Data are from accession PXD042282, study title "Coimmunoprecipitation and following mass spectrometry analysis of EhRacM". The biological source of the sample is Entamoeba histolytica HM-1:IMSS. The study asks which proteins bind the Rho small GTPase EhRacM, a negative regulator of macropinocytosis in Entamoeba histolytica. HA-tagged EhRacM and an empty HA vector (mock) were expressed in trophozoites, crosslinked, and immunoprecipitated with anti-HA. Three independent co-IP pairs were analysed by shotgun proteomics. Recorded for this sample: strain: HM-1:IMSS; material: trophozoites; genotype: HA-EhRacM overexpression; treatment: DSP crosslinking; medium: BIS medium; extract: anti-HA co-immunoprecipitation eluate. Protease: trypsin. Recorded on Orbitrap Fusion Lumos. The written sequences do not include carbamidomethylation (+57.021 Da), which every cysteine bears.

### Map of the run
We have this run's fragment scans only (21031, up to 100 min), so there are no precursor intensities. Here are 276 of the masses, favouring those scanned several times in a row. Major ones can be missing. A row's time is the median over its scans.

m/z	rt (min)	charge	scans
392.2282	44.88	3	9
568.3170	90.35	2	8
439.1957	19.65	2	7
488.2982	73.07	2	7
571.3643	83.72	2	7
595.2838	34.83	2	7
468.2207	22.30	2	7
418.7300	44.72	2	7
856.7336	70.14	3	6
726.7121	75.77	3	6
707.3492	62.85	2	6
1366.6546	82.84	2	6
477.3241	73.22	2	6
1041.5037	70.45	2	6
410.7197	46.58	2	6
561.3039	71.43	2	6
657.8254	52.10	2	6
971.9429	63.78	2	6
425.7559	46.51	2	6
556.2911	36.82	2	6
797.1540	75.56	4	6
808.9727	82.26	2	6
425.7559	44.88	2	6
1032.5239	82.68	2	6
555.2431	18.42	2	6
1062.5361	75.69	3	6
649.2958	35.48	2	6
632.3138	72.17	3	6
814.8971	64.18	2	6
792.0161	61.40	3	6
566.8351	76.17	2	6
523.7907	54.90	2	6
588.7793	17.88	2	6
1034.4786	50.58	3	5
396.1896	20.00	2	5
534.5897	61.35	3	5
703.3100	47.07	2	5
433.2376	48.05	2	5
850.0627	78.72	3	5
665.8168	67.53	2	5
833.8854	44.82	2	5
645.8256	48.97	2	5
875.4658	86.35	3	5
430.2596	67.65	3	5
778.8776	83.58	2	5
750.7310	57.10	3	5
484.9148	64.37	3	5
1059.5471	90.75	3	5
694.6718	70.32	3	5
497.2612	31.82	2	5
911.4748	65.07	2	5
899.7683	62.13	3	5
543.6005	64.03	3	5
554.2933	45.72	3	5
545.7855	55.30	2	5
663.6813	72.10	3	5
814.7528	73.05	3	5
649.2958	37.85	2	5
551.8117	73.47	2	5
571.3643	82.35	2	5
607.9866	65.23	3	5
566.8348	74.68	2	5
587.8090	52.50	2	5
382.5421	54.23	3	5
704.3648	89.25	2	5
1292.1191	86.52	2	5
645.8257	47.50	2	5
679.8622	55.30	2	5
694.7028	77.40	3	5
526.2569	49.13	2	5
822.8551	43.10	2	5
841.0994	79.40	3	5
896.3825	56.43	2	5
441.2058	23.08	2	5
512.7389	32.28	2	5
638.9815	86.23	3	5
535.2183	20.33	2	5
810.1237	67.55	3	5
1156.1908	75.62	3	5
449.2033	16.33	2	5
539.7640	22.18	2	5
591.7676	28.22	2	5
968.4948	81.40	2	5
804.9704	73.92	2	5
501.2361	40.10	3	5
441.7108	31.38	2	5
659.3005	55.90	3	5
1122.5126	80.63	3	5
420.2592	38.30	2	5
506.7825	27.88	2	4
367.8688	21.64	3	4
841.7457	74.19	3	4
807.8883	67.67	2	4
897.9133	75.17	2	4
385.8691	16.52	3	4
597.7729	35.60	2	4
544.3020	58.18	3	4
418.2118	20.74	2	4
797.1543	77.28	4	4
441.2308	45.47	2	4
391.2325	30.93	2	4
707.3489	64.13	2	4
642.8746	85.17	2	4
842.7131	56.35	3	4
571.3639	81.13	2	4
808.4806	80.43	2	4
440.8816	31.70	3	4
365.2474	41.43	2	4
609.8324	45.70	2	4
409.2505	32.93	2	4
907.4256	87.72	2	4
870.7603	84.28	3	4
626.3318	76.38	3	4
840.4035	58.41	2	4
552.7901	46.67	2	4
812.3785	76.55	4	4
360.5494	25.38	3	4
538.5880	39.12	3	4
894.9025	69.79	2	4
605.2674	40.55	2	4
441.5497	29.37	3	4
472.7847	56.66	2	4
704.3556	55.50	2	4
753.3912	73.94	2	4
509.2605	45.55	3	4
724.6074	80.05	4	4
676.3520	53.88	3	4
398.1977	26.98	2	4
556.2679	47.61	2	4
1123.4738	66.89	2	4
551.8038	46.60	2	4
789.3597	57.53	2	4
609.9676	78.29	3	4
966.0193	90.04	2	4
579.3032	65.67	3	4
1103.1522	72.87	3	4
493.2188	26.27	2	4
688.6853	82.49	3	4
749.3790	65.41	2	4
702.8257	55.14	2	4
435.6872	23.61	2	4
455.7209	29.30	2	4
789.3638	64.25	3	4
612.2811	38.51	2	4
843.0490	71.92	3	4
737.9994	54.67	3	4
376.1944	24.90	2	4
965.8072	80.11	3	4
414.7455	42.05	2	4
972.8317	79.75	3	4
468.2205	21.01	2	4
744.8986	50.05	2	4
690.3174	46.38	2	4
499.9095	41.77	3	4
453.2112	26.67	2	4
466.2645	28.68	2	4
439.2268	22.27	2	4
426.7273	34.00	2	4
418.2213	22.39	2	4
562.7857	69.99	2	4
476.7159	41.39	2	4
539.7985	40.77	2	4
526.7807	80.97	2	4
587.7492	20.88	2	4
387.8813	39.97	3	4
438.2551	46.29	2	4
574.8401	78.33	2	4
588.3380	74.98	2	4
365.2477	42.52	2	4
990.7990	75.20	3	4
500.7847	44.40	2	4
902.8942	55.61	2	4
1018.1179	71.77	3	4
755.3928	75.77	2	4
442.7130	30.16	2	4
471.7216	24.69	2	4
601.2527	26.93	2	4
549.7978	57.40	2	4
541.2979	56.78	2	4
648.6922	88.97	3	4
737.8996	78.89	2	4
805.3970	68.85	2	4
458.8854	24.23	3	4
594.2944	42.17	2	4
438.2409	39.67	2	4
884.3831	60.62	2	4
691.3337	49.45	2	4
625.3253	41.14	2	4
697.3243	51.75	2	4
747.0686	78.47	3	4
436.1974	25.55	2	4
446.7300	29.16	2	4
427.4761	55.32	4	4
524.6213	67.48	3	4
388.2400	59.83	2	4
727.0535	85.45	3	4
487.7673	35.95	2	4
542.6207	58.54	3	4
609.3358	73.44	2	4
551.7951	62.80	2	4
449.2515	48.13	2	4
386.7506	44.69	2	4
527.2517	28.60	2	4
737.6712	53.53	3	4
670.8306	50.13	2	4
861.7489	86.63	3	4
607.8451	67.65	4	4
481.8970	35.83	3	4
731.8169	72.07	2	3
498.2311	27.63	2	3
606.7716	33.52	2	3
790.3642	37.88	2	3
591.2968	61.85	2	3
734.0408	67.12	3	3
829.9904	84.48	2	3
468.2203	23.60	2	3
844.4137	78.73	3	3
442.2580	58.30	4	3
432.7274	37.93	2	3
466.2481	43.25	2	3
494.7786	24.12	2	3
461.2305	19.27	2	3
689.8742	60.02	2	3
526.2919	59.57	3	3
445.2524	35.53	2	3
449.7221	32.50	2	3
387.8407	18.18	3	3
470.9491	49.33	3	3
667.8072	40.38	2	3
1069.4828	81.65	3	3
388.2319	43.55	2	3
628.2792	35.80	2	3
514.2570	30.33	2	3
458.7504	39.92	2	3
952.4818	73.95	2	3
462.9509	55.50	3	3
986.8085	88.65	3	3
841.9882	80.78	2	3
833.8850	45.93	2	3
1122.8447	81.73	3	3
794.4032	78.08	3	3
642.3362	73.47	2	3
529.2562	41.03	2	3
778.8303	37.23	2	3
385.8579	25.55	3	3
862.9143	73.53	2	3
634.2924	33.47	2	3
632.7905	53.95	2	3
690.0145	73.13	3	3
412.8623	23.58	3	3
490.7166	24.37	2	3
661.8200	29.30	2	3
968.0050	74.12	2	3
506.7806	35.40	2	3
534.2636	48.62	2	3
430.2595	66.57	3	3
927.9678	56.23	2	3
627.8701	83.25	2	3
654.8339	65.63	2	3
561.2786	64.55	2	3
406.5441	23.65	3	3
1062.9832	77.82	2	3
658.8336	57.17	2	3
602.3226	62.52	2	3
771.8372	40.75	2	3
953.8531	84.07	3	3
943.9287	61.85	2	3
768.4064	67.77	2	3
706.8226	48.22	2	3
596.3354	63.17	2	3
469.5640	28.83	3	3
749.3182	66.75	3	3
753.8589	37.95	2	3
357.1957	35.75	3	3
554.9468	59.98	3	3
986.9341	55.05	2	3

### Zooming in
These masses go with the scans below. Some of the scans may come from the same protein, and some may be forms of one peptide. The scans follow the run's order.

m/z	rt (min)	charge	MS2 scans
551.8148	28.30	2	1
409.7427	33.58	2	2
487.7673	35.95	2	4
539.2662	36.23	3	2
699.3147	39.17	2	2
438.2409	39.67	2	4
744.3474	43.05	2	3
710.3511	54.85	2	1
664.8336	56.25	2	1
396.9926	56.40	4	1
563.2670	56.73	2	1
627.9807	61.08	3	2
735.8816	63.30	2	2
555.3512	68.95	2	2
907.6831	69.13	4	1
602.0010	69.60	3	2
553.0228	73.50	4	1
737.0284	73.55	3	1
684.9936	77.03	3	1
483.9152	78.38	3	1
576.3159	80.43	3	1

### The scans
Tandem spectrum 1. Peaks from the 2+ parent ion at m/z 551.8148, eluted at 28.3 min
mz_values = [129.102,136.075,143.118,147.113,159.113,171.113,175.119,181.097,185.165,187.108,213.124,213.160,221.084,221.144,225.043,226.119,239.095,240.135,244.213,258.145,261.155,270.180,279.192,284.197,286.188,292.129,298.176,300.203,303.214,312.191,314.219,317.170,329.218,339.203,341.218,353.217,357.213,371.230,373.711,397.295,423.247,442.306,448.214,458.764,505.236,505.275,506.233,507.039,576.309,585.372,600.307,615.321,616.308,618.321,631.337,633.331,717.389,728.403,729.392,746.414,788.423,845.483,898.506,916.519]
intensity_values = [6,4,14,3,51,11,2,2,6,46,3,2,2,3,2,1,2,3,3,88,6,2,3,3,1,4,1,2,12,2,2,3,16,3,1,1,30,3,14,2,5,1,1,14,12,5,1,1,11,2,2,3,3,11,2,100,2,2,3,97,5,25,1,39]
Marked peaks: 147.113 -> y1 | 303.214 -> y2 | 505.275 -> y4 | 576.309 -> y5 | 633.331 -> y6 | 317.170 -> y6++ | 746.414 -> y7 | 373.711 -> y7++ | 845.483 -> y8 | 423.247 -> y8++ | 916.519 -> y9 | 458.764 -> y9++ | 187.108 -> b2 | 258.145 -> b3 | 357.213 -> b4 | 129.102 -> y1-H2O | 286.188 -> y2-NH3 | 615.321 -> y6-H2O | 616.308 -> y6-NH3 | 728.403 -> y7-H2O | 729.392 -> y7-NH3 | 898.506 -> y9-H2O | 240.135 -> b3-H2O | 339.203 -> b4-H2O | 159.113 -> a2 | 329.218 -> a4 | 143.118 -> internal VA-CO | 171.113 -> internal VA | 185.165 -> internal VI-CO | 213.160 -> internal VI | 270.180 -> internal VAV | 284.197 -> internal AVI | 341.218 -> internal AVIG
Proposed peptide: SVAVIGASDRK
Match probability: 99%
Protein: Acetyl-CoA synthetase, putative (EHI_178960, C4LUV9)

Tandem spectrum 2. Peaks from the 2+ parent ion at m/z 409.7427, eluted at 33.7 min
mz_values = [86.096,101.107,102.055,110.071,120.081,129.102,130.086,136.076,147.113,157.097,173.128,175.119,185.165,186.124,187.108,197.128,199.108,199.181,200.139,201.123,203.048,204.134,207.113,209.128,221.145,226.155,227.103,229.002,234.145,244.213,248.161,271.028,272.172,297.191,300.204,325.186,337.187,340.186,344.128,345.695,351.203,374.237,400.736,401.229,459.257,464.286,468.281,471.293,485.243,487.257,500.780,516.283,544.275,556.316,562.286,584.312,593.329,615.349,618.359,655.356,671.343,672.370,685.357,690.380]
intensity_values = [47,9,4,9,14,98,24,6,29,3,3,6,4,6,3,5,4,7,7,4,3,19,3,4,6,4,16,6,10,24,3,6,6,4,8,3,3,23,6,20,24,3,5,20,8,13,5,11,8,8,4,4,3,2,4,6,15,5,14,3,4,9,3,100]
Marked peaks: 147.113 -> y1 | 204.134 -> y2 | 351.203 -> y3 | 464.286 -> y4 | 593.329 -> y5 | 690.380 -> y6 | 345.695 -> y6++ | 226.155 -> b2 | 468.281 -> b4 | 615.349 -> b5 | 672.370 -> b6 | 129.102 -> y1-H2O | 130.086 -> y1-NH3 | 186.124 -> y2-H2O | 187.108 -> y2-NH3 | 209.128 -> b2-NH3 | 337.187 -> b3-H2O | 101.107 -> a1 | 400.736 -> parent-H2O++ | 401.229 -> parent-NH3++ | 199.108 -> internal PE-CO | 227.103 -> internal PE | 340.186 -> internal PEL | 487.257 -> internal PELF | 544.275 -> internal PELFG | 86.096 -> Imm-L/I | 102.055 -> Imm-E | 120.081 -> Imm-F
Proposed peptide: KPELFGK
Match probability: 99%
Protein: Acetyl-CoA synthetase, putative (EHI_178960, C4LUV9)

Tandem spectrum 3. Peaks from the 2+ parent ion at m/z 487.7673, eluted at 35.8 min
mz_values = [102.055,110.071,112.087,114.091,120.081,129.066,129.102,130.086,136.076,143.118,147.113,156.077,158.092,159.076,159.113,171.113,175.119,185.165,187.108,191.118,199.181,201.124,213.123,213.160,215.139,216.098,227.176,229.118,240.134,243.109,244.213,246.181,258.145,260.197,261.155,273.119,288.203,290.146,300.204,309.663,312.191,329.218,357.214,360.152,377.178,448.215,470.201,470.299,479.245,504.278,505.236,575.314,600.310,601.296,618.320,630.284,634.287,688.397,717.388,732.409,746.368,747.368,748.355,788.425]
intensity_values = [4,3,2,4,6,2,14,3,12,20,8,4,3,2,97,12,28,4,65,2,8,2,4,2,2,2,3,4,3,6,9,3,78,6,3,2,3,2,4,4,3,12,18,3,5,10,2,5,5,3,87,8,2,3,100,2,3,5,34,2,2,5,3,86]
Against scan 1, the neutral mass is about 128.10 Da lighter. Recurring here: scan 1's b2, b3 and b4. Moved by the same mass: that scan's y2 to 175.119 (y1 here), y4 to 377.178 (y3 here), y5 to 448.215 (y4 here), y6 to 505.236 (y5 here), y7 to 618.320 (y6 here).
Marked peaks: 175.119 -> y1 | 290.146 -> y2 | 377.178 -> y3 | 448.215 -> y4 | 505.236 -> y5 | 618.320 -> y6 | 309.663 -> y6++ | 717.388 -> y7 | 788.425 -> y8 | 187.108 -> b2 | 258.145 -> b3 | 357.214 -> b4 | 470.299 -> b5 | 158.092 -> y1-NH3 | 273.119 -> y2-NH3 | 360.152 -> y3-NH3 | 600.310 -> y6-H2O | 601.296 -> y6-NH3 | 240.134 -> b3-H2O | 159.113 -> a2 | 329.218 -> a4 | 129.066 -> internal GA | 143.118 -> internal VA-CO | 159.076 -> internal AS | 171.113 -> internal VA | 185.165 -> internal VI-CO | 213.160 -> internal VI | 216.098 -> internal GAS | 112.087 -> Imm-R-NH3
Proposed peptide: SVAVIGASDR
Match probability: 99%
Protein: Acetyl-CoA synthetase, putative (EHI_178960, C4LUV9)

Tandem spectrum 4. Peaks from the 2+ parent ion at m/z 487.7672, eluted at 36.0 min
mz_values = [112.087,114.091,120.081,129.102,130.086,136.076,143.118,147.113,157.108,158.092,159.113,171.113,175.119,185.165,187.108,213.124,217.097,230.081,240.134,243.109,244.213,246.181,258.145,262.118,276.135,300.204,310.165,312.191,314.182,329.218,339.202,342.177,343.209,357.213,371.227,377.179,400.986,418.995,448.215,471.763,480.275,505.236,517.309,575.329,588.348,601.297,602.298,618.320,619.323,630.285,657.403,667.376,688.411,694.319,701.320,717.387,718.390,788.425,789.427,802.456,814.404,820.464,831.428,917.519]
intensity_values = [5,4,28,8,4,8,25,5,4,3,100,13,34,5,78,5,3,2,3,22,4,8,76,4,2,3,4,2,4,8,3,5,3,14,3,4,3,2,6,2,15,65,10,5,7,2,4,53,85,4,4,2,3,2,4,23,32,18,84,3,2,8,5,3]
Same precursor as scan 3 and at about the same time. Recurring here: scan 3's b4, y1, y3, y4, y5, y6, y7 and y8.
Marked peaks: 175.119 -> y1 | 377.179 -> y3 | 448.215 -> y4 | 505.236 -> y5 | 618.320 -> y6 | 717.387 -> y7 | 788.425 -> y8 | 187.108 -> b2 | 258.145 -> b3 | 357.213 -> b4 | 157.108 -> y1-H2O | 158.092 -> y1-NH3 | 601.297 -> y6-NH3 | 240.134 -> b3-H2O | 339.202 -> b4-H2O | 667.376 -> b8-H2O | 159.113 -> a2 | 329.218 -> a4 | 143.118 -> internal VA-CO | 171.113 -> internal VA | 112.087 -> Imm-R-NH3
Proposed peptide: SVAVIGASDR
Match probability: 99%
Protein: Acetyl-CoA synthetase, putative (EHI_178960, C4LUV9)

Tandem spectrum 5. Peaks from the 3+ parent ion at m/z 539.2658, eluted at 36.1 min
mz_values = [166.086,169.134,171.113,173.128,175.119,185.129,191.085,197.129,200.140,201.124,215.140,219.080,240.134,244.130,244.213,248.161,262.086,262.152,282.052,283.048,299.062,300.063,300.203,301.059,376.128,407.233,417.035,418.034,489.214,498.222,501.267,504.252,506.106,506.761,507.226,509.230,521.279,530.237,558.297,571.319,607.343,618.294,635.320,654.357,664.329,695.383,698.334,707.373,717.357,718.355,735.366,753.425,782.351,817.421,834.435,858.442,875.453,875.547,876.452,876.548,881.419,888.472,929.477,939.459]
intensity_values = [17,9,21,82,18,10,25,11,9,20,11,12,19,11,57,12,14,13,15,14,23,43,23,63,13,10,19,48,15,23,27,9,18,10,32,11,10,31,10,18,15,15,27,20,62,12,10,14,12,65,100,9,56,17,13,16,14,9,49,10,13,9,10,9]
Marked peaks: 407.233 -> y3 | 521.279 -> y4 | 635.320 -> y5 | 782.351 -> y6 | 881.419 -> y7 | 501.267 -> b5 | 664.329 -> b6 | 735.366 -> b7 | 834.435 -> b8 | 504.252 -> y4-NH3 | 571.319 -> y5-CH4SO | 618.294 -> y5-NH3 | 718.355 -> y6-CH4SO | 817.421 -> y7-CH4SO | 240.134 -> b2-H2O | 717.357 -> b7-H2O | 707.373 -> a7 | 244.130 -> internal SVG | 376.128 -> internal M(+15.99)NN | 489.214 -> internal NNM(+15.99)I
Proposed peptide: KESVGYAVM(+15.99)NNM(+15.99)IK
Match probability: 99%
Protein: Acetyl-CoA synthetase, putative (EHI_178960, C4LUV9)

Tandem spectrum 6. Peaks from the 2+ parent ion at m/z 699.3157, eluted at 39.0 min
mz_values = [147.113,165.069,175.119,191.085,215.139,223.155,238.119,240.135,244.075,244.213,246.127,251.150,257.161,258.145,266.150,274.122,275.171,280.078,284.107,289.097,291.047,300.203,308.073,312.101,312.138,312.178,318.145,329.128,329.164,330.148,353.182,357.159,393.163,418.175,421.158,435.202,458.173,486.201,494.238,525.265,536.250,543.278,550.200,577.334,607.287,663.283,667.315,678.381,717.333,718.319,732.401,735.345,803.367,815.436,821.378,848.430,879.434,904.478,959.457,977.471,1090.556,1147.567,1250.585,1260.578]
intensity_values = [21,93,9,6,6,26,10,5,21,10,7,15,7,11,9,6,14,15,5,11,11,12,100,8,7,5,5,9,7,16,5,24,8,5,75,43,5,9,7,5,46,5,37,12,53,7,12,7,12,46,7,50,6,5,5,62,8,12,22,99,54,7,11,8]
Marked peaks: 147.113 -> y1 | 275.171 -> y2 | 435.202 -> y3 | 536.250 -> y4 | 607.287 -> y5 | 735.345 -> y6 | 848.430 -> y7 | 977.471 -> y8 | 1090.556 -> y9 | 1250.585 -> y10 | 308.073 -> b2 | 421.158 -> b3 | 550.200 -> b4 | 663.283 -> b5 | 257.161 -> y2-H2O | 258.145 -> y2-NH3 | 418.175 -> y3-NH3 | 717.333 -> y6-H2O | 718.319 -> y6-NH3 | 959.457 -> y8-H2O | 244.075 -> b2-CH4SO | 357.159 -> b3-CH4SO | 486.201 -> b4-CH4SO | 280.078 -> a2 | 393.163 -> a3 | 667.315 -> parent-CH4SO++ | 246.127 -> internal CI-CO | 274.122 -> internal CI | 289.097 -> internal CQ
Proposed peptide: M(+15.99)CIEIQATCQK
Match probability: 99%
Protein: Acetyl-CoA synthetase, putative (EHI_178960, C4LUV9)
Likely co-fragmented peptide: HIQDPETPGYIK (2+, m/z 699.36): 251.150 -> b2 | 494.238 -> b4 | 577.334 -> y5 | 678.381 -> y6 | 821.378 -> b7 | 904.478 -> y8 | 1147.567 -> y10

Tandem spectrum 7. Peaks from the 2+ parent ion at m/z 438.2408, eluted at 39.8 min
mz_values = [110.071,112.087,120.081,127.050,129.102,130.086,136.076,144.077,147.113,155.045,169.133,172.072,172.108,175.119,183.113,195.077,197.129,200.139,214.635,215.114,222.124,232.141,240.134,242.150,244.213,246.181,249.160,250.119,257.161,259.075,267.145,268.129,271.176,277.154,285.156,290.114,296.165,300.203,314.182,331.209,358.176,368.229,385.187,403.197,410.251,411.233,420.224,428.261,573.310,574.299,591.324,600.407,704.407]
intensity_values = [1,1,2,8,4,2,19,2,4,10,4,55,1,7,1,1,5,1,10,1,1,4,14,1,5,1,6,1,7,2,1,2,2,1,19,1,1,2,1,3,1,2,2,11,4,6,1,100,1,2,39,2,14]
Marked peaks: 175.119 -> y1 | 232.141 -> y2 | 331.209 -> y3 | 428.261 -> y4 | 214.635 -> y4++ | 591.324 -> y5 | 296.165 -> y5++ | 704.407 -> y6 | 172.072 -> b2 | 285.156 -> b3 | 215.114 -> y2-NH3 | 314.182 -> y3-NH3 | 410.251 -> y4-H2O | 411.233 -> y4-NH3 | 574.299 -> y5-NH3 | 155.045 -> b2-NH3 | 267.145 -> b3-H2O | 268.129 -> b3-NH3 | 144.077 -> a2 | 257.161 -> a3 | 169.133 -> internal PV-CO | 197.129 -> internal PV | 249.160 -> internal LY-CO | 277.154 -> internal LY | 112.087 -> Imm-R-NH3 | 136.076 -> Imm-Y
Proposed peptide: GNLYPVGR
Match probability: 99%
Protein: Acetyl-CoA synthetase, putative (EHI_178960, C4LUV9)

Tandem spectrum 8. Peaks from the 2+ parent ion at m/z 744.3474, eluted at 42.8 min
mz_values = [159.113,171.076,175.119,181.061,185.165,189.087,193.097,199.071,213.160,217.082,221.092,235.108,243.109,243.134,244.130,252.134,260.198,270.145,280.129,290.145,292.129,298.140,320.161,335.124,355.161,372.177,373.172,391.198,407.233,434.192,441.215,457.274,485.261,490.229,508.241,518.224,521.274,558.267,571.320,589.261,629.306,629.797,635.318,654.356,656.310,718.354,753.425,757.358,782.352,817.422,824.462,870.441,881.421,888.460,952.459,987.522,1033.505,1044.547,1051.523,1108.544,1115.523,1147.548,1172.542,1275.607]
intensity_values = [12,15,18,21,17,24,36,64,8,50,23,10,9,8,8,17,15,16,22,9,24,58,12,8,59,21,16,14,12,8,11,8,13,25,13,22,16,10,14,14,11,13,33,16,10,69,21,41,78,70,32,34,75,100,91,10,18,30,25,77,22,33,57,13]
Relative to scan 5, this peptide measures about 128.10 Da lighter. Shared peaks include scan 5's y3, y4, y5, y6 and y7. Moved by the same mass: that scan's b5 to 373.172 (b4 here).
Marked peaks: 260.198 -> y2 | 407.233 -> y3 | 521.274 -> y4 | 635.318 -> y5 | 782.352 -> y6 | 881.421 -> y7 | 441.215 -> y7++ | 952.459 -> y8 | 1115.523 -> y9 | 558.267 -> y9++ | 1172.542 -> y10 | 217.082 -> b2 | 373.172 -> b4 | 457.274 -> y4-CH4SO | 571.320 -> y5-CH4SO | 718.354 -> y6-CH4SO | 817.422 -> y7-CH4SO | 888.460 -> y8-CH4SO | 1051.523 -> y9-CH4SO | 1108.544 -> y10-CH4SO | 199.071 -> b2-H2O | 298.140 -> b3-H2O | 355.161 -> b4-H2O | 518.224 -> b5-H2O | 589.261 -> b6-H2O | 189.087 -> a2 | 193.097 -> internal GY-CO | 221.092 -> internal GY | 235.108 -> internal YA | 244.130 -> internal SVG | 292.129 -> internal GYA | 320.161 -> internal VGY | 391.198 -> internal VGYA
Proposed peptide: ESVGYAVM(+15.99)NNM(+15.99)IK
Match probability: 99%
Protein: Acetyl-CoA synthetase, putative (EHI_178960, C4LUV9)

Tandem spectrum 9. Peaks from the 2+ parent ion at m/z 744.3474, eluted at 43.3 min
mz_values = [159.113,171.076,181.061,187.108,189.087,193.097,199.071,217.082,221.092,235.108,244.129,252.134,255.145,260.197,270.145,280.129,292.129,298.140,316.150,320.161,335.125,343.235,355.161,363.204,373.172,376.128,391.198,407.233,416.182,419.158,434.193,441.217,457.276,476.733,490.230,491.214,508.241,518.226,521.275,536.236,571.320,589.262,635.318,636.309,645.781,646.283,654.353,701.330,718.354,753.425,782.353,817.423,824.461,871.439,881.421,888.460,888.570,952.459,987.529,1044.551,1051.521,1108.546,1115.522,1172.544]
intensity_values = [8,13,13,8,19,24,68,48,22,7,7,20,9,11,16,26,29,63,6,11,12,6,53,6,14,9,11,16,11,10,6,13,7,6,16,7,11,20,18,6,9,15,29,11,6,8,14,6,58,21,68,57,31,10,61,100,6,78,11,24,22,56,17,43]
Same precursor as scan 8. Recurring here: scan 8's y4, y5, y6, y7, y7++, y8, y9 and y10.
Marked peaks: 260.197 -> y2 | 407.233 -> y3 | 521.275 -> y4 | 635.318 -> y5 | 782.353 -> y6 | 881.421 -> y7 | 441.217 -> y7++ | 952.459 -> y8 | 476.733 -> y8++ | 1115.522 -> y9 | 1172.544 -> y10 | 636.309 -> y11++ | 217.082 -> b2 | 316.150 -> b3 | 373.172 -> b4 | 536.236 -> b5 | 343.235 -> y3-CH4SO | 457.276 -> y4-CH4SO | 571.320 -> y5-CH4SO | 718.354 -> y6-CH4SO | 817.423 -> y7-CH4SO | 888.460 -> y8-CH4SO | 1051.521 -> y9-CH4SO | 1108.546 -> y10-CH4SO | 199.071 -> b2-H2O | 298.140 -> b3-H2O | 355.161 -> b4-H2O | 518.226 -> b5-H2O | 589.262 -> b6-H2O | 189.087 -> a2 | 508.241 -> a5 | 159.113 -> internal SV-CO | 187.108 -> internal SV | 193.097 -> internal GY-CO | 221.092 -> internal GY | 235.108 -> internal YA | 244.129 -> internal SVG | 292.129 -> internal GYA | 320.161 -> internal VGY | 376.128 -> internal M(+15.99)NN | 391.198 -> internal VGYA
Proposed peptide: ESVGYAVM(+15.99)NNM(+15.99)IK
Match probability: 99%
Protein: Acetyl-CoA synthetase, putative (EHI_178960, C4LUV9)

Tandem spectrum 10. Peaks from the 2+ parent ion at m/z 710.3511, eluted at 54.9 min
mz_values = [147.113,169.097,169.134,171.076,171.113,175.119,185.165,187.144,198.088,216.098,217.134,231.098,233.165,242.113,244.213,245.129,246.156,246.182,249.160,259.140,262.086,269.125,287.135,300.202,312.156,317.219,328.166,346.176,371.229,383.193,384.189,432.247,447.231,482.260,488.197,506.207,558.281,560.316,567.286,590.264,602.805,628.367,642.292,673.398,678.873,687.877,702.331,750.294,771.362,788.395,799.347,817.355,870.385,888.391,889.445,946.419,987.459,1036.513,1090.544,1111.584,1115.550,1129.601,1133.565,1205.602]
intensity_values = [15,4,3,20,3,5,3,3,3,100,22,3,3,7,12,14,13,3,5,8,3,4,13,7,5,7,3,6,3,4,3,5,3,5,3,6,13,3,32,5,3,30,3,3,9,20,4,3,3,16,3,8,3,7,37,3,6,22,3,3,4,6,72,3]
Marked peaks: 147.113 -> y1 | 246.182 -> y2 | 317.219 -> y3 | 432.247 -> y4 | 628.367 -> y6 | 788.395 -> y7 | 889.445 -> y8 | 1036.513 -> y9 | 1133.565 -> y10 | 567.286 -> y10++ | 602.805 -> y11++ | 216.098 -> b3 | 287.135 -> b4 | 384.189 -> b5 | 1115.550 -> y10-H2O | 558.281 -> y10-H2O++ | 198.088 -> b3-H2O | 269.125 -> b4-H2O | 259.140 -> a4 | 169.097 -> internal AP | 171.113 -> internal AV | 217.134 -> internal PF-CO | 245.129 -> internal PF | 262.086 -> internal TC | 312.156 -> internal PVD | 328.166 -> internal PFT-H2O | 346.176 -> internal PFT | 383.193 -> internal PVDA | 482.260 -> internal PVDAV | 506.207 -> internal PFTC | 702.331 -> internal PFTCPV
Proposed peptide: SGAAPFTCPVDAVK
Match probability: 99%
Protein: 4-alpha-glucanotransferase (EHI_148560, C4LT26)

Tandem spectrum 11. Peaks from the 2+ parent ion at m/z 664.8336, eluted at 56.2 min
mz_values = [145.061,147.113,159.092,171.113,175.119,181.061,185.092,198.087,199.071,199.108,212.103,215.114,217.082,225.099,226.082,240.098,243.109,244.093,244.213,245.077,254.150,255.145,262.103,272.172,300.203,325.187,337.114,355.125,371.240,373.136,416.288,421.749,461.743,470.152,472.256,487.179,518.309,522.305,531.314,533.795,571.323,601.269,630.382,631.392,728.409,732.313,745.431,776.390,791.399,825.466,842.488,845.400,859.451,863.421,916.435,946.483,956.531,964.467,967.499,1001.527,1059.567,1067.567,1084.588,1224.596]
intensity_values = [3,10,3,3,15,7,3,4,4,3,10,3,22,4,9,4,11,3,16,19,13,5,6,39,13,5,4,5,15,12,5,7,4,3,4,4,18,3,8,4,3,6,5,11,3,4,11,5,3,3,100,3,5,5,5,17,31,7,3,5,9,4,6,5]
Marked peaks: 175.119 -> y1 | 272.172 -> y2 | 371.240 -> y3 | 518.309 -> y4 | 631.392 -> y5 | 745.431 -> y6 | 842.488 -> y7 | 421.749 -> y7++ | 956.531 -> y8 | 1084.588 -> y9 | 245.077 -> b2 | 373.136 -> b3 | 487.179 -> b4 | 255.145 -> y2-NH3 | 728.409 -> y6-NH3 | 825.466 -> y7-NH3 | 1067.567 -> y9-NH3 | 355.125 -> b3-H2O | 470.152 -> b4-NH3 | 217.082 -> a2 | 212.103 -> internal NP | 215.114 -> internal QN-CO | 243.109 -> internal QN | 325.187 -> internal PNL | 472.256 -> internal PNLF | 571.323 -> internal PNLFV
Proposed peptide: DEQNPNLFVPR
Match probability: 99%
Protein: 4-alpha-glucanotransferase (EHI_148560, C4LT26)
Likely co-fragmented peptide: M(+15.99)NHLGYIAITSGSENITR (3+, m/z 665.00): 732.313 -> b6 | 776.390 -> y7 | 845.400 -> b7 | 863.421 -> y8 | 916.435 -> b8 | 964.467 -> y9

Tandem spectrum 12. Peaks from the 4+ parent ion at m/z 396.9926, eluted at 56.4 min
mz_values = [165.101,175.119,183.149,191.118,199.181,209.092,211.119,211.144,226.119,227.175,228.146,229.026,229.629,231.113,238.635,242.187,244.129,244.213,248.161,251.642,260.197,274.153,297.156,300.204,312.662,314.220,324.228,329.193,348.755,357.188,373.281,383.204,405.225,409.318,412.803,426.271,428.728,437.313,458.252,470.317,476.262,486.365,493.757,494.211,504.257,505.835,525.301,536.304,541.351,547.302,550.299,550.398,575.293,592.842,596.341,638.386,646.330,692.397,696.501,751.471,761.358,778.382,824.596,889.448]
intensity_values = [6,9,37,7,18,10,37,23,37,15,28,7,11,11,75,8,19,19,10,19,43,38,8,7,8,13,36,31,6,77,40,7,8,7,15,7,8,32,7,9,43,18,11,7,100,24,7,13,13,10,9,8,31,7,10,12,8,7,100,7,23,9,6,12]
Marked peaks: 260.197 -> y2 | 373.281 -> y3 | 486.365 -> y4 | 696.501 -> y6 | 348.755 -> y6++ | 824.596 -> y7 | 412.803 -> y7++ | 470.317 -> y8++ | 505.835 -> y9++ | 541.351 -> y10++ | 228.146 -> b2 | 357.188 -> b3 | 504.257 -> b4 | 575.293 -> b5 | 646.330 -> b6 | 761.358 -> b7 | 889.448 -> b8 | 297.156 -> b8+++ | 493.757 -> b9++ | 550.299 -> b10++ | 242.187 -> y2-H2O | 211.119 -> b2-NH3 | 329.193 -> a3 | 476.262 -> a4 | 547.302 -> a5 | 183.149 -> internal PI-CO | 199.181 -> internal II-CO | 211.144 -> internal PI | 227.175 -> internal II | 244.129 -> internal DK | 324.228 -> internal PII | 437.313 -> internal PIIL | 550.398 -> internal PIILL
Proposed peptide: AREFAADKPIILLK
Match probability: 99%
Protein: Acetyl-CoA synthetase, putative (EHI_178960, C4LUV9)

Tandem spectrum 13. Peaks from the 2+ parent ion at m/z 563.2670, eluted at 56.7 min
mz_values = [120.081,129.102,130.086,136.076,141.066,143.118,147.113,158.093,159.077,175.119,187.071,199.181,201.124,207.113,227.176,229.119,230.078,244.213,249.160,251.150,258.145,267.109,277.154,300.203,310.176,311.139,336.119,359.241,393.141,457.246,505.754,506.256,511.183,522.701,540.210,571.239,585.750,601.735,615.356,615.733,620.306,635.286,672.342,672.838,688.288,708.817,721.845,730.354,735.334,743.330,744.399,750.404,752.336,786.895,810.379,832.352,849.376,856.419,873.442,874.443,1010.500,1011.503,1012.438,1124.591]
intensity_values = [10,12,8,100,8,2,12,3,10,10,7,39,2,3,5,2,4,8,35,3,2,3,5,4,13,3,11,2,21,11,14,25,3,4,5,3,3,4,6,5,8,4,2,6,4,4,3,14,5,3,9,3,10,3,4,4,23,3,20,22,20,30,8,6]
Marked peaks: 147.113 -> y1 | 310.176 -> y2 | 457.246 -> y3 | 620.306 -> y4 | 735.334 -> y5 | 849.376 -> y6 | 1012.438 -> y7 | 277.154 -> b2 | 129.102 -> y1-H2O | 130.086 -> y1-NH3 | 832.352 -> y6-NH3 | 249.160 -> a2 | 393.141 -> internal YND | 540.210 -> internal NDYF | 120.081 -> Imm-F | 136.076 -> Imm-Y
Proposed peptide: LYNDYFYK
Match probability: 99%
Protein: 4-alpha-glucanotransferase (EHI_148560, C4LT26)
Likely co-fragmented peptide: LIDGYIHEEQQALR (3+, m/z 562.29): 175.119 -> y1 | 227.176 -> b2 | 359.241 -> y3 | 615.356 -> y5 | 744.399 -> y6 | 873.442 -> y7 | 1010.500 -> y8

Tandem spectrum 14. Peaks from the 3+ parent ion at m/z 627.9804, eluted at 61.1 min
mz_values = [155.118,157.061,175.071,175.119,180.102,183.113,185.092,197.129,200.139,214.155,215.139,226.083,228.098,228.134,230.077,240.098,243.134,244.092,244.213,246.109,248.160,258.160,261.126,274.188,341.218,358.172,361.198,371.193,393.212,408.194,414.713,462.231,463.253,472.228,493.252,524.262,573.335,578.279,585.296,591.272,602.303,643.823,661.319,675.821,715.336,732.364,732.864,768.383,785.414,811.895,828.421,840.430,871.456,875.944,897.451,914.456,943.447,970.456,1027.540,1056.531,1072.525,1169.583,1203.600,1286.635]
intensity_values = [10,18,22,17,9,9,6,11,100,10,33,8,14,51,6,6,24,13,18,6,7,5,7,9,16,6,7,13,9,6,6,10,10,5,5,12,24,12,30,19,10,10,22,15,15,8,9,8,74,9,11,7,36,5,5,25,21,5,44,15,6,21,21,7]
Marked peaks: 175.119 -> y1 | 361.198 -> y2 | 524.262 -> y3 | 661.319 -> y4 | 871.456 -> y6 | 493.252 -> y7++ | 1072.525 -> y8 | 1169.583 -> y9 | 585.296 -> y9++ | 243.134 -> b2 | 371.193 -> b3 | 811.895 -> y13-NH3++ | 1203.600 -> b11-H2O | 215.139 -> a2
Proposed peptide: LEQINDPSNPIHYWR
Match probability: 99%
Protein: 4-alpha-glucanotransferase (EHI_148560, C4LT26)
Likely co-fragmented peptide: NILEPDIGEVR (2+, m/z 627.84): 228.134 -> b2 | 274.188 -> y2 | 341.218 -> b3 | 573.335 -> y5 | 785.414 -> y7 | 914.456 -> y8 | 1027.540 -> y9

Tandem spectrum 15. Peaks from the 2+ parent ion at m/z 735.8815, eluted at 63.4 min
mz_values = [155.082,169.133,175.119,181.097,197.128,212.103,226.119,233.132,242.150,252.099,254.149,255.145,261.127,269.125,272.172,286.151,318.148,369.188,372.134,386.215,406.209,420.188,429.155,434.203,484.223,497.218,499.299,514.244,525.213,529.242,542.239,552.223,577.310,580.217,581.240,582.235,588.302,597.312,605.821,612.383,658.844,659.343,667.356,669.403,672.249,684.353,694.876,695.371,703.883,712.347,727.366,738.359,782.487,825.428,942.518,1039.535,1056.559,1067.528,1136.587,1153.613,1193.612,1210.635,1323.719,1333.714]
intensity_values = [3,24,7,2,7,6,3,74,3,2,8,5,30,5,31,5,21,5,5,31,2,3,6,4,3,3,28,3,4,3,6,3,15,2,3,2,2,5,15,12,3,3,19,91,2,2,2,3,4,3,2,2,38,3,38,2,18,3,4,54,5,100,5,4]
Marked peaks: 175.119 -> y1 | 272.172 -> y2 | 386.215 -> y3 | 499.299 -> y4 | 612.383 -> y5 | 669.403 -> y6 | 782.487 -> y7 | 942.518 -> y8 | 1056.559 -> y9 | 1153.613 -> y10 | 577.310 -> y10++ | 1210.635 -> y11 | 605.821 -> y11++ | 1323.719 -> y12 | 261.127 -> b2 | 318.148 -> b3 | 529.242 -> b5 | 255.145 -> y2-NH3 | 369.188 -> y3-NH3 | 1039.535 -> y9-NH3 | 1136.587 -> y10-NH3 | 1193.612 -> y11-NH3 | 597.312 -> y11-NH3++ | 197.128 -> b2-CH4SO | 254.149 -> b3-CH4SO | 672.249 -> b6-NH3 | 738.359 -> b7-CH4SO | 1067.528 -> b10-H2O | 233.132 -> a2 | 703.883 -> parent-CH4SO++ | 727.366 -> parent-NH3++ | 155.082 -> internal GP | 212.103 -> internal PN | 269.125 -> internal GPN | 372.134 -> internal PNC | 429.155 -> internal GPNC | 542.239 -> internal PNCLG
Proposed peptide: M(+15.99)IGPNCLGIINPR
Match probability: 99%
Protein: Acetyl-CoA synthetase, putative (EHI_178960, C4LUV9)

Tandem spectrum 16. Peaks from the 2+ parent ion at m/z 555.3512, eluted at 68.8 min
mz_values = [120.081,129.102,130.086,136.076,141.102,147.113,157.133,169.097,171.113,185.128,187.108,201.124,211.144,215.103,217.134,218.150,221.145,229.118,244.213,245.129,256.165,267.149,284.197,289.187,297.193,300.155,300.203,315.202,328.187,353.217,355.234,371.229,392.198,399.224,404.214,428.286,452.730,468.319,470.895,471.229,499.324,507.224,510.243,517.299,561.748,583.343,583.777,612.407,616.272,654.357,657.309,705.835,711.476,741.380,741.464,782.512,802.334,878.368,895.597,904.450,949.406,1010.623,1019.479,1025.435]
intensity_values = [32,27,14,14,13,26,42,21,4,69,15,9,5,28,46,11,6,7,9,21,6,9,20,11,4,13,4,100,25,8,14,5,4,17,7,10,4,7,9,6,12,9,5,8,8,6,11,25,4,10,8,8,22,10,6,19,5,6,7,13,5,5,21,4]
Marked peaks: 147.113 -> y1 | 218.150 -> y2 | 315.202 -> y3 | 428.286 -> y4 | 499.324 -> y5 | 612.407 -> y6 | 711.476 -> y7 | 782.512 -> y8 | 895.597 -> y9 | 1010.623 -> y10 | 215.103 -> b2 | 328.187 -> b3 | 399.224 -> b4 | 129.102 -> y1-H2O | 130.086 -> y1-NH3 | 201.124 -> y2-NH3 | 297.193 -> y3-H2O | 187.108 -> a2 | 371.229 -> a4 | 284.197 -> internal LAV | 300.155 -> internal DLA | 355.234 -> internal AVIA
Proposed peptide: VDLAVIAIPAK
Match probability: 99%
Protein: Acetyl-CoA synthetase, putative (EHI_178960, C4LUV9)
Likely co-fragmented peptide: IAAPFFDYSHLDAAK (3+, m/z 555.95): 185.128 -> b2 | 256.165 -> b3 | 289.187 -> y3 | 353.217 -> b4 | 404.214 -> y4 | 517.299 -> y5 | 654.357 -> y6 | 904.450 -> y8 | 1019.479 -> y9

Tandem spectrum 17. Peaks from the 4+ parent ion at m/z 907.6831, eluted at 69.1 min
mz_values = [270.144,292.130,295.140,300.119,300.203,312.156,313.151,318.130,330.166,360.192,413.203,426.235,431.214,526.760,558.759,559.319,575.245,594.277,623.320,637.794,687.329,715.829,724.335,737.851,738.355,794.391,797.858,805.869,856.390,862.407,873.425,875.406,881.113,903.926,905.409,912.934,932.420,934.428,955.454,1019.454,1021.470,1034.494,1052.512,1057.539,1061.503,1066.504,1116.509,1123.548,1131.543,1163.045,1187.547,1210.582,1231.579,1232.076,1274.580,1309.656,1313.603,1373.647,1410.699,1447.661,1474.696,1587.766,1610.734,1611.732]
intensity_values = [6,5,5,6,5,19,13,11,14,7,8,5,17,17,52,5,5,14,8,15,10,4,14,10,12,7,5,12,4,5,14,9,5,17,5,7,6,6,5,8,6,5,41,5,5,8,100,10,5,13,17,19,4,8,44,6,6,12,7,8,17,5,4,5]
Marked peaks: 623.320 -> y5 | 875.406 -> y7 | 932.420 -> y8 | 1019.454 -> y9 | 1116.509 -> y10 | 558.759 -> y10++ | 1187.547 -> y11 | 594.277 -> y11++ | 1274.580 -> y12 | 637.794 -> y12++ | 1373.647 -> y13 | 687.329 -> y13++ | 1474.696 -> y14 | 737.851 -> y14++ | 1587.766 -> y15 | 794.391 -> y15++ | 1163.045 -> y21++ | 1231.579 -> y22++ | 1066.504 -> y28+++ | 330.166 -> b3 | 431.214 -> b4 | 559.319 -> y5-CH4SO | 955.454 -> y9-CH4SO | 1052.512 -> y10-CH4SO | 526.760 -> y10-CH4SO++ | 1123.548 -> y11-CH4SO | 1210.582 -> y12-CH4SO | 1309.656 -> y13-CH4SO | 1410.699 -> y14-CH4SO | 312.156 -> b3-H2O | 413.203 -> b4-H2O | 1611.732 -> b29-NH3++ | 292.130 -> internal YQ | 295.140 -> internal TPN-H2O | 300.119 -> internal TDT-H2O | 313.151 -> internal TPN | 318.130 -> internal TDT | 426.235 -> internal PNTL | 575.245 -> internal PADYQ | 738.355 -> y14++ M+1 | 1232.076 -> y22++ M+1
Proposed peptide: LTDTPNTLFYHPADYQYLTVSAPSGHDM(+15.99)STIR
Match probability: 99%
Protein: 4-alpha-glucanotransferase (EHI_148560, C4LT26)

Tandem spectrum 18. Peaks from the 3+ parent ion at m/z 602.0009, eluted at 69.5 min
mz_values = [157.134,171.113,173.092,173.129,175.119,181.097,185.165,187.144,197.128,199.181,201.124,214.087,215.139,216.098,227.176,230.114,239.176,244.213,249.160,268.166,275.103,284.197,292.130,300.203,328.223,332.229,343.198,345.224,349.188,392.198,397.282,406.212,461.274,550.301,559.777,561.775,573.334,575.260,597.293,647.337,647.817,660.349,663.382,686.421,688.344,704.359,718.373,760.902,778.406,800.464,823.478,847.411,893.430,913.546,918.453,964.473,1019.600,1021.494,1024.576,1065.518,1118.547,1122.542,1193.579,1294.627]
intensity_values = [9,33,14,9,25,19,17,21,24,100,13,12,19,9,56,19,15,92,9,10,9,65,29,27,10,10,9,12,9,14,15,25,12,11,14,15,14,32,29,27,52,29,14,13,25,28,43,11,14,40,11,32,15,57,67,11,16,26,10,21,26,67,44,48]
Marked peaks: 332.229 -> y3 | 461.274 -> y4 | 647.337 -> y6 | 718.373 -> y7 | 847.411 -> y8 | 918.453 -> y9 | 1065.518 -> y10 | 1122.542 -> y11 | 561.775 -> y11++ | 1193.579 -> y12 | 597.293 -> y12++ | 1294.627 -> y13 | 647.817 -> y13++ | 704.359 -> y14++ | 760.902 -> y15++ | 171.113 -> b2 | 284.197 -> b3 | 397.282 -> b4 | 230.114 -> internal TAG | 328.223 -> internal IIT | 343.198 -> internal ITAG
Proposed peptide: GLIIITAGFAEAGEEGKK
Match probability: 99%
Protein: Acetyl-CoA synthetase, putative (EHI_178960, C4LUV9)

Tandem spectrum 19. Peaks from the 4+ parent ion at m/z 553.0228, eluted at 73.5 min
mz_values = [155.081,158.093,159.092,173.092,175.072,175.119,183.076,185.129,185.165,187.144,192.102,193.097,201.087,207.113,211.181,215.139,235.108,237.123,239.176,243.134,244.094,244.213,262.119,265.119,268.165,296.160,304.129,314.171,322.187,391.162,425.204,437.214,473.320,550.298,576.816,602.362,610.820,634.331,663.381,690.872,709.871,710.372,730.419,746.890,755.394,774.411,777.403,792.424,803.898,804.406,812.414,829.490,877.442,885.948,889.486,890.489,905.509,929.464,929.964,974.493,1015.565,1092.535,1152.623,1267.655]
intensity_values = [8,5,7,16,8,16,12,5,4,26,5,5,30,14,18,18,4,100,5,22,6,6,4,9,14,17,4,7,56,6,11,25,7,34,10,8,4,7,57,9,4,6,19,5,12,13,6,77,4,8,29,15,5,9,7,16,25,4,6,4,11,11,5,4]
Marked peaks: 175.119 -> y1 | 473.320 -> y4 | 602.362 -> y5 | 730.419 -> y6 | 829.490 -> y7 | 1015.565 -> y8 | 1152.623 -> y9 | 576.816 -> y9++ | 1267.655 -> y10 | 634.331 -> y10++ | 690.872 -> y11++ | 755.394 -> y12++ | 812.414 -> y13++ | 885.948 -> y14++ | 929.464 -> y15++ | 265.119 -> b2 | 158.093 -> y1-NH3 | 803.898 -> y13-NH3++ | 877.442 -> y14-NH3++ | 237.123 -> a2 | 391.162 -> internal FNE | 159.092 -> Imm-W | 804.406 -> y13-NH3++ M+1 | 929.964 -> y15++ M+1
Proposed peptide: TYSSFNELDHWVQEGLKR
Match probability: 99%
Protein: 4-alpha-glucanotransferase (EHI_148560, C4LT26)
Likely co-fragmented peptide: EAIELLDFR (2+, m/z 553.30): 201.087 -> b2 | 314.171 -> b3 | 322.187 -> y2 | 437.214 -> y3 | 550.298 -> y4 | 663.381 -> y5 | 792.424 -> y6 | 905.509 -> y7

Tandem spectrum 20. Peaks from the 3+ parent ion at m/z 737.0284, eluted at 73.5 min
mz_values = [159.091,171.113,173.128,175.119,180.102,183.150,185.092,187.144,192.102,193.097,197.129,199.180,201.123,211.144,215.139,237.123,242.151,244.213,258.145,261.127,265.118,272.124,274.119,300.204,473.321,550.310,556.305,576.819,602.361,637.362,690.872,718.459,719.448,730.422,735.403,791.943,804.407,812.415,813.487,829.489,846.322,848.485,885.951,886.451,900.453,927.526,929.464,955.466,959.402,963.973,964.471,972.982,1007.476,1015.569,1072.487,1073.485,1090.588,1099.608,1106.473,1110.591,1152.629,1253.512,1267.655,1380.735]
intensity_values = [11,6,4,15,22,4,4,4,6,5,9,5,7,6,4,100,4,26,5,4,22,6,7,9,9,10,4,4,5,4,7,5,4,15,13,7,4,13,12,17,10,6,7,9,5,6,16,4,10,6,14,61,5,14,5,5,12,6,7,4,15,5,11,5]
The same neutral mass as scan 19, in a different charge state and at about the same time. Shared peaks include scan 19's y8, y9, y9++, y10, y11++, y13++, y14++ and y15++.
Marked peaks: 175.119 -> y1 | 473.321 -> y4 | 602.361 -> y5 | 730.422 -> y6 | 829.489 -> y7 | 1015.569 -> y8 | 1152.629 -> y9 | 576.819 -> y9++ | 1267.655 -> y10 | 1380.735 -> y11 | 690.872 -> y11++ | 812.415 -> y13++ | 885.951 -> y14++ | 929.464 -> y15++ | 972.982 -> y16++ | 265.118 -> b2 | 963.973 -> y16-H2O++ | 964.471 -> y16-NH3++ | 237.123 -> a2 | 171.113 -> internal GL | 159.091 -> Imm-W | 886.451 -> y14++ M+1
Proposed peptide: TYSSFNELDHWVQEGLKR
Match probability: 99%
Protein: 4-alpha-glucanotransferase (EHI_148560, C4LT26)

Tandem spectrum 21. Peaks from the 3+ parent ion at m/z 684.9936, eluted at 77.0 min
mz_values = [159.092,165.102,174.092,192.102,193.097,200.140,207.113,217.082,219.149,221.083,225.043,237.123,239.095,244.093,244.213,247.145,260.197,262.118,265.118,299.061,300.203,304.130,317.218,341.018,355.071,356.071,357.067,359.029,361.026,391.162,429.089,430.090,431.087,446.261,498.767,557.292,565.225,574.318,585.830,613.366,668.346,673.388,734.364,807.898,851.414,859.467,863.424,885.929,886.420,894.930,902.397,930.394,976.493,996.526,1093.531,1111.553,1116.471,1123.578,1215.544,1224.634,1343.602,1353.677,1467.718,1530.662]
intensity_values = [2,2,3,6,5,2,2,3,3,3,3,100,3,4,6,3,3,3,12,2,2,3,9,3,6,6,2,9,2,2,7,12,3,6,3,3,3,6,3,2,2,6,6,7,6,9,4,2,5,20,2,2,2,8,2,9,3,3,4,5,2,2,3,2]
Relative to scan 19, the neutral mass is about 156.10 Da lighter. Shared peaks include that scan's b2. Moved by the same mass: that scan's y4 to 317.218 (y3 here), y5 to 446.261 (y4 here), y6 to 574.318 (y5 here), y7 to 673.388 (y6 here), y8 to 859.467 (y7 here).
Marked peaks: 260.197 -> y2 | 317.218 -> y3 | 446.261 -> y4 | 574.318 -> y5 | 673.388 -> y6 | 859.467 -> y7 | 996.526 -> y8 | 498.767 -> y8++ | 1111.553 -> y9 | 1224.634 -> y10 | 1353.677 -> y11 | 1467.718 -> y12 | 734.364 -> y12++ | 807.898 -> y13++ | 851.414 -> y14++ | 894.930 -> y15++ | 265.118 -> b2 | 557.292 -> y5-NH3 | 885.929 -> y15-H2O++ | 886.420 -> y15-NH3++ | 237.123 -> a2 | 244.093 -> internal NE | 262.118 -> internal FN | 391.162 -> internal FNE | 159.092 -> Imm-W
Proposed peptide: TYSSFNELDHWVQEGLK
Match probability: 99%
Protein: 4-alpha-glucanotransferase (EHI_148560, C4LT26)

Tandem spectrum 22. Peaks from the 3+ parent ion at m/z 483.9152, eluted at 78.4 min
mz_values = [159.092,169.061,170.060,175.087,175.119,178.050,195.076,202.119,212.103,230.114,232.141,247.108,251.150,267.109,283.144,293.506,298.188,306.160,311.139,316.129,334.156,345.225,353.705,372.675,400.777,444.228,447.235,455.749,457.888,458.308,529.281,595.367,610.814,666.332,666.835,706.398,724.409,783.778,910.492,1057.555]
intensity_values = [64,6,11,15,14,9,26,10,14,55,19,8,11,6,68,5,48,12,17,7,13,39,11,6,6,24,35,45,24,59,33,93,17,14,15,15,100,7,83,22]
Marked peaks: 175.119 -> y1 | 232.141 -> y2 | 345.225 -> y3 | 458.308 -> y4 | 595.367 -> y5 | 298.188 -> y5++ | 724.409 -> y6 | 910.492 -> y7 | 455.749 -> y7++ | 1057.555 -> y8 | 529.281 -> y8++ | 610.814 -> y9++ | 230.114 -> b2 | 706.398 -> y6-H2O | 353.705 -> y6-H2O++ | 447.235 -> y7-NH3++ | 666.332 -> y10-NH3++ | 212.103 -> b2-H2O | 202.119 -> a2 | 251.150 -> internal HL | 267.109 -> internal EH | 283.144 -> internal YF-CO | 306.160 -> internal FW-CO | 311.139 -> internal YF | 316.129 -> internal WE | 334.156 -> internal FW | 159.092 -> Imm-W | 666.835 -> y10-NH3++ M+1
Proposed peptide: TQYFWEHLLGR
Match probability: 99%
Protein: 4-alpha-glucanotransferase (EHI_148560, C4LT26)

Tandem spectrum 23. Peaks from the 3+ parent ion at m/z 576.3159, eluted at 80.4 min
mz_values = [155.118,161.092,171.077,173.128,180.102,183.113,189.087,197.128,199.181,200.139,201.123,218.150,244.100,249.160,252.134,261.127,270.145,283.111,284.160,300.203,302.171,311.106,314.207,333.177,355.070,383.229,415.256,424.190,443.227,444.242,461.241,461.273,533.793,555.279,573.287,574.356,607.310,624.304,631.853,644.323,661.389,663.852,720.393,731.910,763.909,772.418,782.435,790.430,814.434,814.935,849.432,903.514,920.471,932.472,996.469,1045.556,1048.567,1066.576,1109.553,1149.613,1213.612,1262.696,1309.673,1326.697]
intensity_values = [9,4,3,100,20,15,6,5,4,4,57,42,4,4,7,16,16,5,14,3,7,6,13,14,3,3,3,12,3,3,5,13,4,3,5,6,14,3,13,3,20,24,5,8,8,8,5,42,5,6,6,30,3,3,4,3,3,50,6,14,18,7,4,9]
Marked peaks: 218.150 -> y2 | 333.177 -> y3 | 461.273 -> y4 | 574.356 -> y5 | 661.389 -> y6 | 790.430 -> y7 | 903.514 -> y8 | 1066.576 -> y9 | 533.793 -> y9++ | 1213.612 -> y10 | 607.310 -> y10++ | 1326.697 -> y11 | 663.852 -> y11++ | 720.393 -> y12++ | 763.909 -> y13++ | 814.434 -> y14++ | 201.123 -> b2 | 200.139 -> y2-H2O | 444.242 -> y4-NH3 | 772.418 -> y7-H2O | 1048.567 -> y9-H2O | 1149.613 -> y10-CH4SO | 1262.696 -> y11-CH4SO | 1309.673 -> y11-NH3 | 631.853 -> y11-CH4SO++ | 731.910 -> y13-CH4SO++ | 782.435 -> y14-CH4SO++ | 183.113 -> b2-H2O | 270.145 -> b3-H2O | 383.229 -> b4-H2O | 173.128 -> a2 | 161.092 -> internal TS-CO | 171.077 -> internal TS-H2O | 189.087 -> internal TS | 261.127 -> internal LM(+15.99) | 283.111 -> internal M(+15.99)Y-CO | 284.160 -> internal TSI-H2O | 302.171 -> internal TSI | 311.106 -> internal M(+15.99)Y | 314.207 -> internal SIL | 415.256 -> internal TSIL | 424.190 -> internal LM(+15.99)Y | 461.241 -> internal SILM(+15.99) | 814.935 -> y14++ M+1
Proposed peptide: VTSILM(+15.99)YIESIKDAK
Match probability: 99%
Protein: Acetyl-CoA synthetase, putative (EHI_178960, C4LUV9)

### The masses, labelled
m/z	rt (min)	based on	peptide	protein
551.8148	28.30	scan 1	SVAVIGASDRK	Acetyl-CoA synthetase, putative (C4LUV9)
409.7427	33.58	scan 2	KPELFGK	Acetyl-CoA synthetase, putative (C4LUV9)
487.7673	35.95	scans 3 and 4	SVAVIGASDR	Acetyl-CoA synthetase, putative (C4LUV9)
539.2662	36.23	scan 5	KESVGYAVM(+15.99)NNM(+15.99)IK	Acetyl-CoA synthetase, putative (C4LUV9)
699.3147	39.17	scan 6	M(+15.99)CIEIQATCQK	Acetyl-CoA synthetase, putative (C4LUV9)
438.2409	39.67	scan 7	GNLYPVGR	Acetyl-CoA synthetase, putative (C4LUV9)
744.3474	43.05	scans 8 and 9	ESVGYAVM(+15.99)NNM(+15.99)IK	Acetyl-CoA synthetase, putative (C4LUV9)
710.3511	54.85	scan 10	SGAAPFTCPVDAVK	4-alpha-glucanotransferase (C4LT26)
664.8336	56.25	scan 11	DEQNPNLFVPR	4-alpha-glucanotransferase (C4LT26)
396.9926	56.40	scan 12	AREFAADKPIILLK	Acetyl-CoA synthetase, putative (C4LUV9)
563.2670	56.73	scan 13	LYNDYFYK	4-alpha-glucanotransferase (C4LT26)
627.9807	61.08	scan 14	LEQINDPSNPIHYWR	4-alpha-glucanotransferase (C4LT26)
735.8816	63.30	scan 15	M(+15.99)IGPNCLGIINPR	Acetyl-CoA synthetase, putative (C4LUV9)
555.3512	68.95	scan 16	VDLAVIAIPAK	Acetyl-CoA synthetase, putative (C4LUV9)
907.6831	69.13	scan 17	LTDTPNTLFYHPADYQYLTVSAPSGHDM(+15.99)STIR	4-alpha-glucanotransferase (C4LT26)
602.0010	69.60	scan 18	GLIIITAGFAEAGEEGKK	Acetyl-CoA synthetase, putative (C4LUV9)
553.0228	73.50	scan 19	TYSSFNELDHWVQEGLKR	4-alpha-glucanotransferase (C4LT26)
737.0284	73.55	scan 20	TYSSFNELDHWVQEGLKR	4-alpha-glucanotransferase (C4LT26)
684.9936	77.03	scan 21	TYSSFNELDHWVQEGLK	4-alpha-glucanotransferase (C4LT26)
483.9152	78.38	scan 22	TQYFWEHLLGR	4-alpha-glucanotransferase (C4LT26)
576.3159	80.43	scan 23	VTSILM(+15.99)YIESIKDAK	Acetyl-CoA synthetase, putative (C4LUV9)

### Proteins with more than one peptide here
- Scans 1, 2, 3, 4, 5, 6, 7, 8, 9, 12, 15, 16, 18 and 23: 12 peptides of Acetyl-CoA synthetase, putative (EHI_178960, C4LUV9). These scans cover residues 11-34, 39-53, 66-76, 92-120, 125-137, 205-219 and 225-238 of its 713 residues.
- Scans 10, 11, 13, 14, 17, 19, 20, 21 and 22: 8 peptides of 4-alpha-glucanotransferase (EHI_148560, C4LT26). These scans cover residues 656-666, 672-697, 751-782, 792-816 and 852-866 of its 898 residues.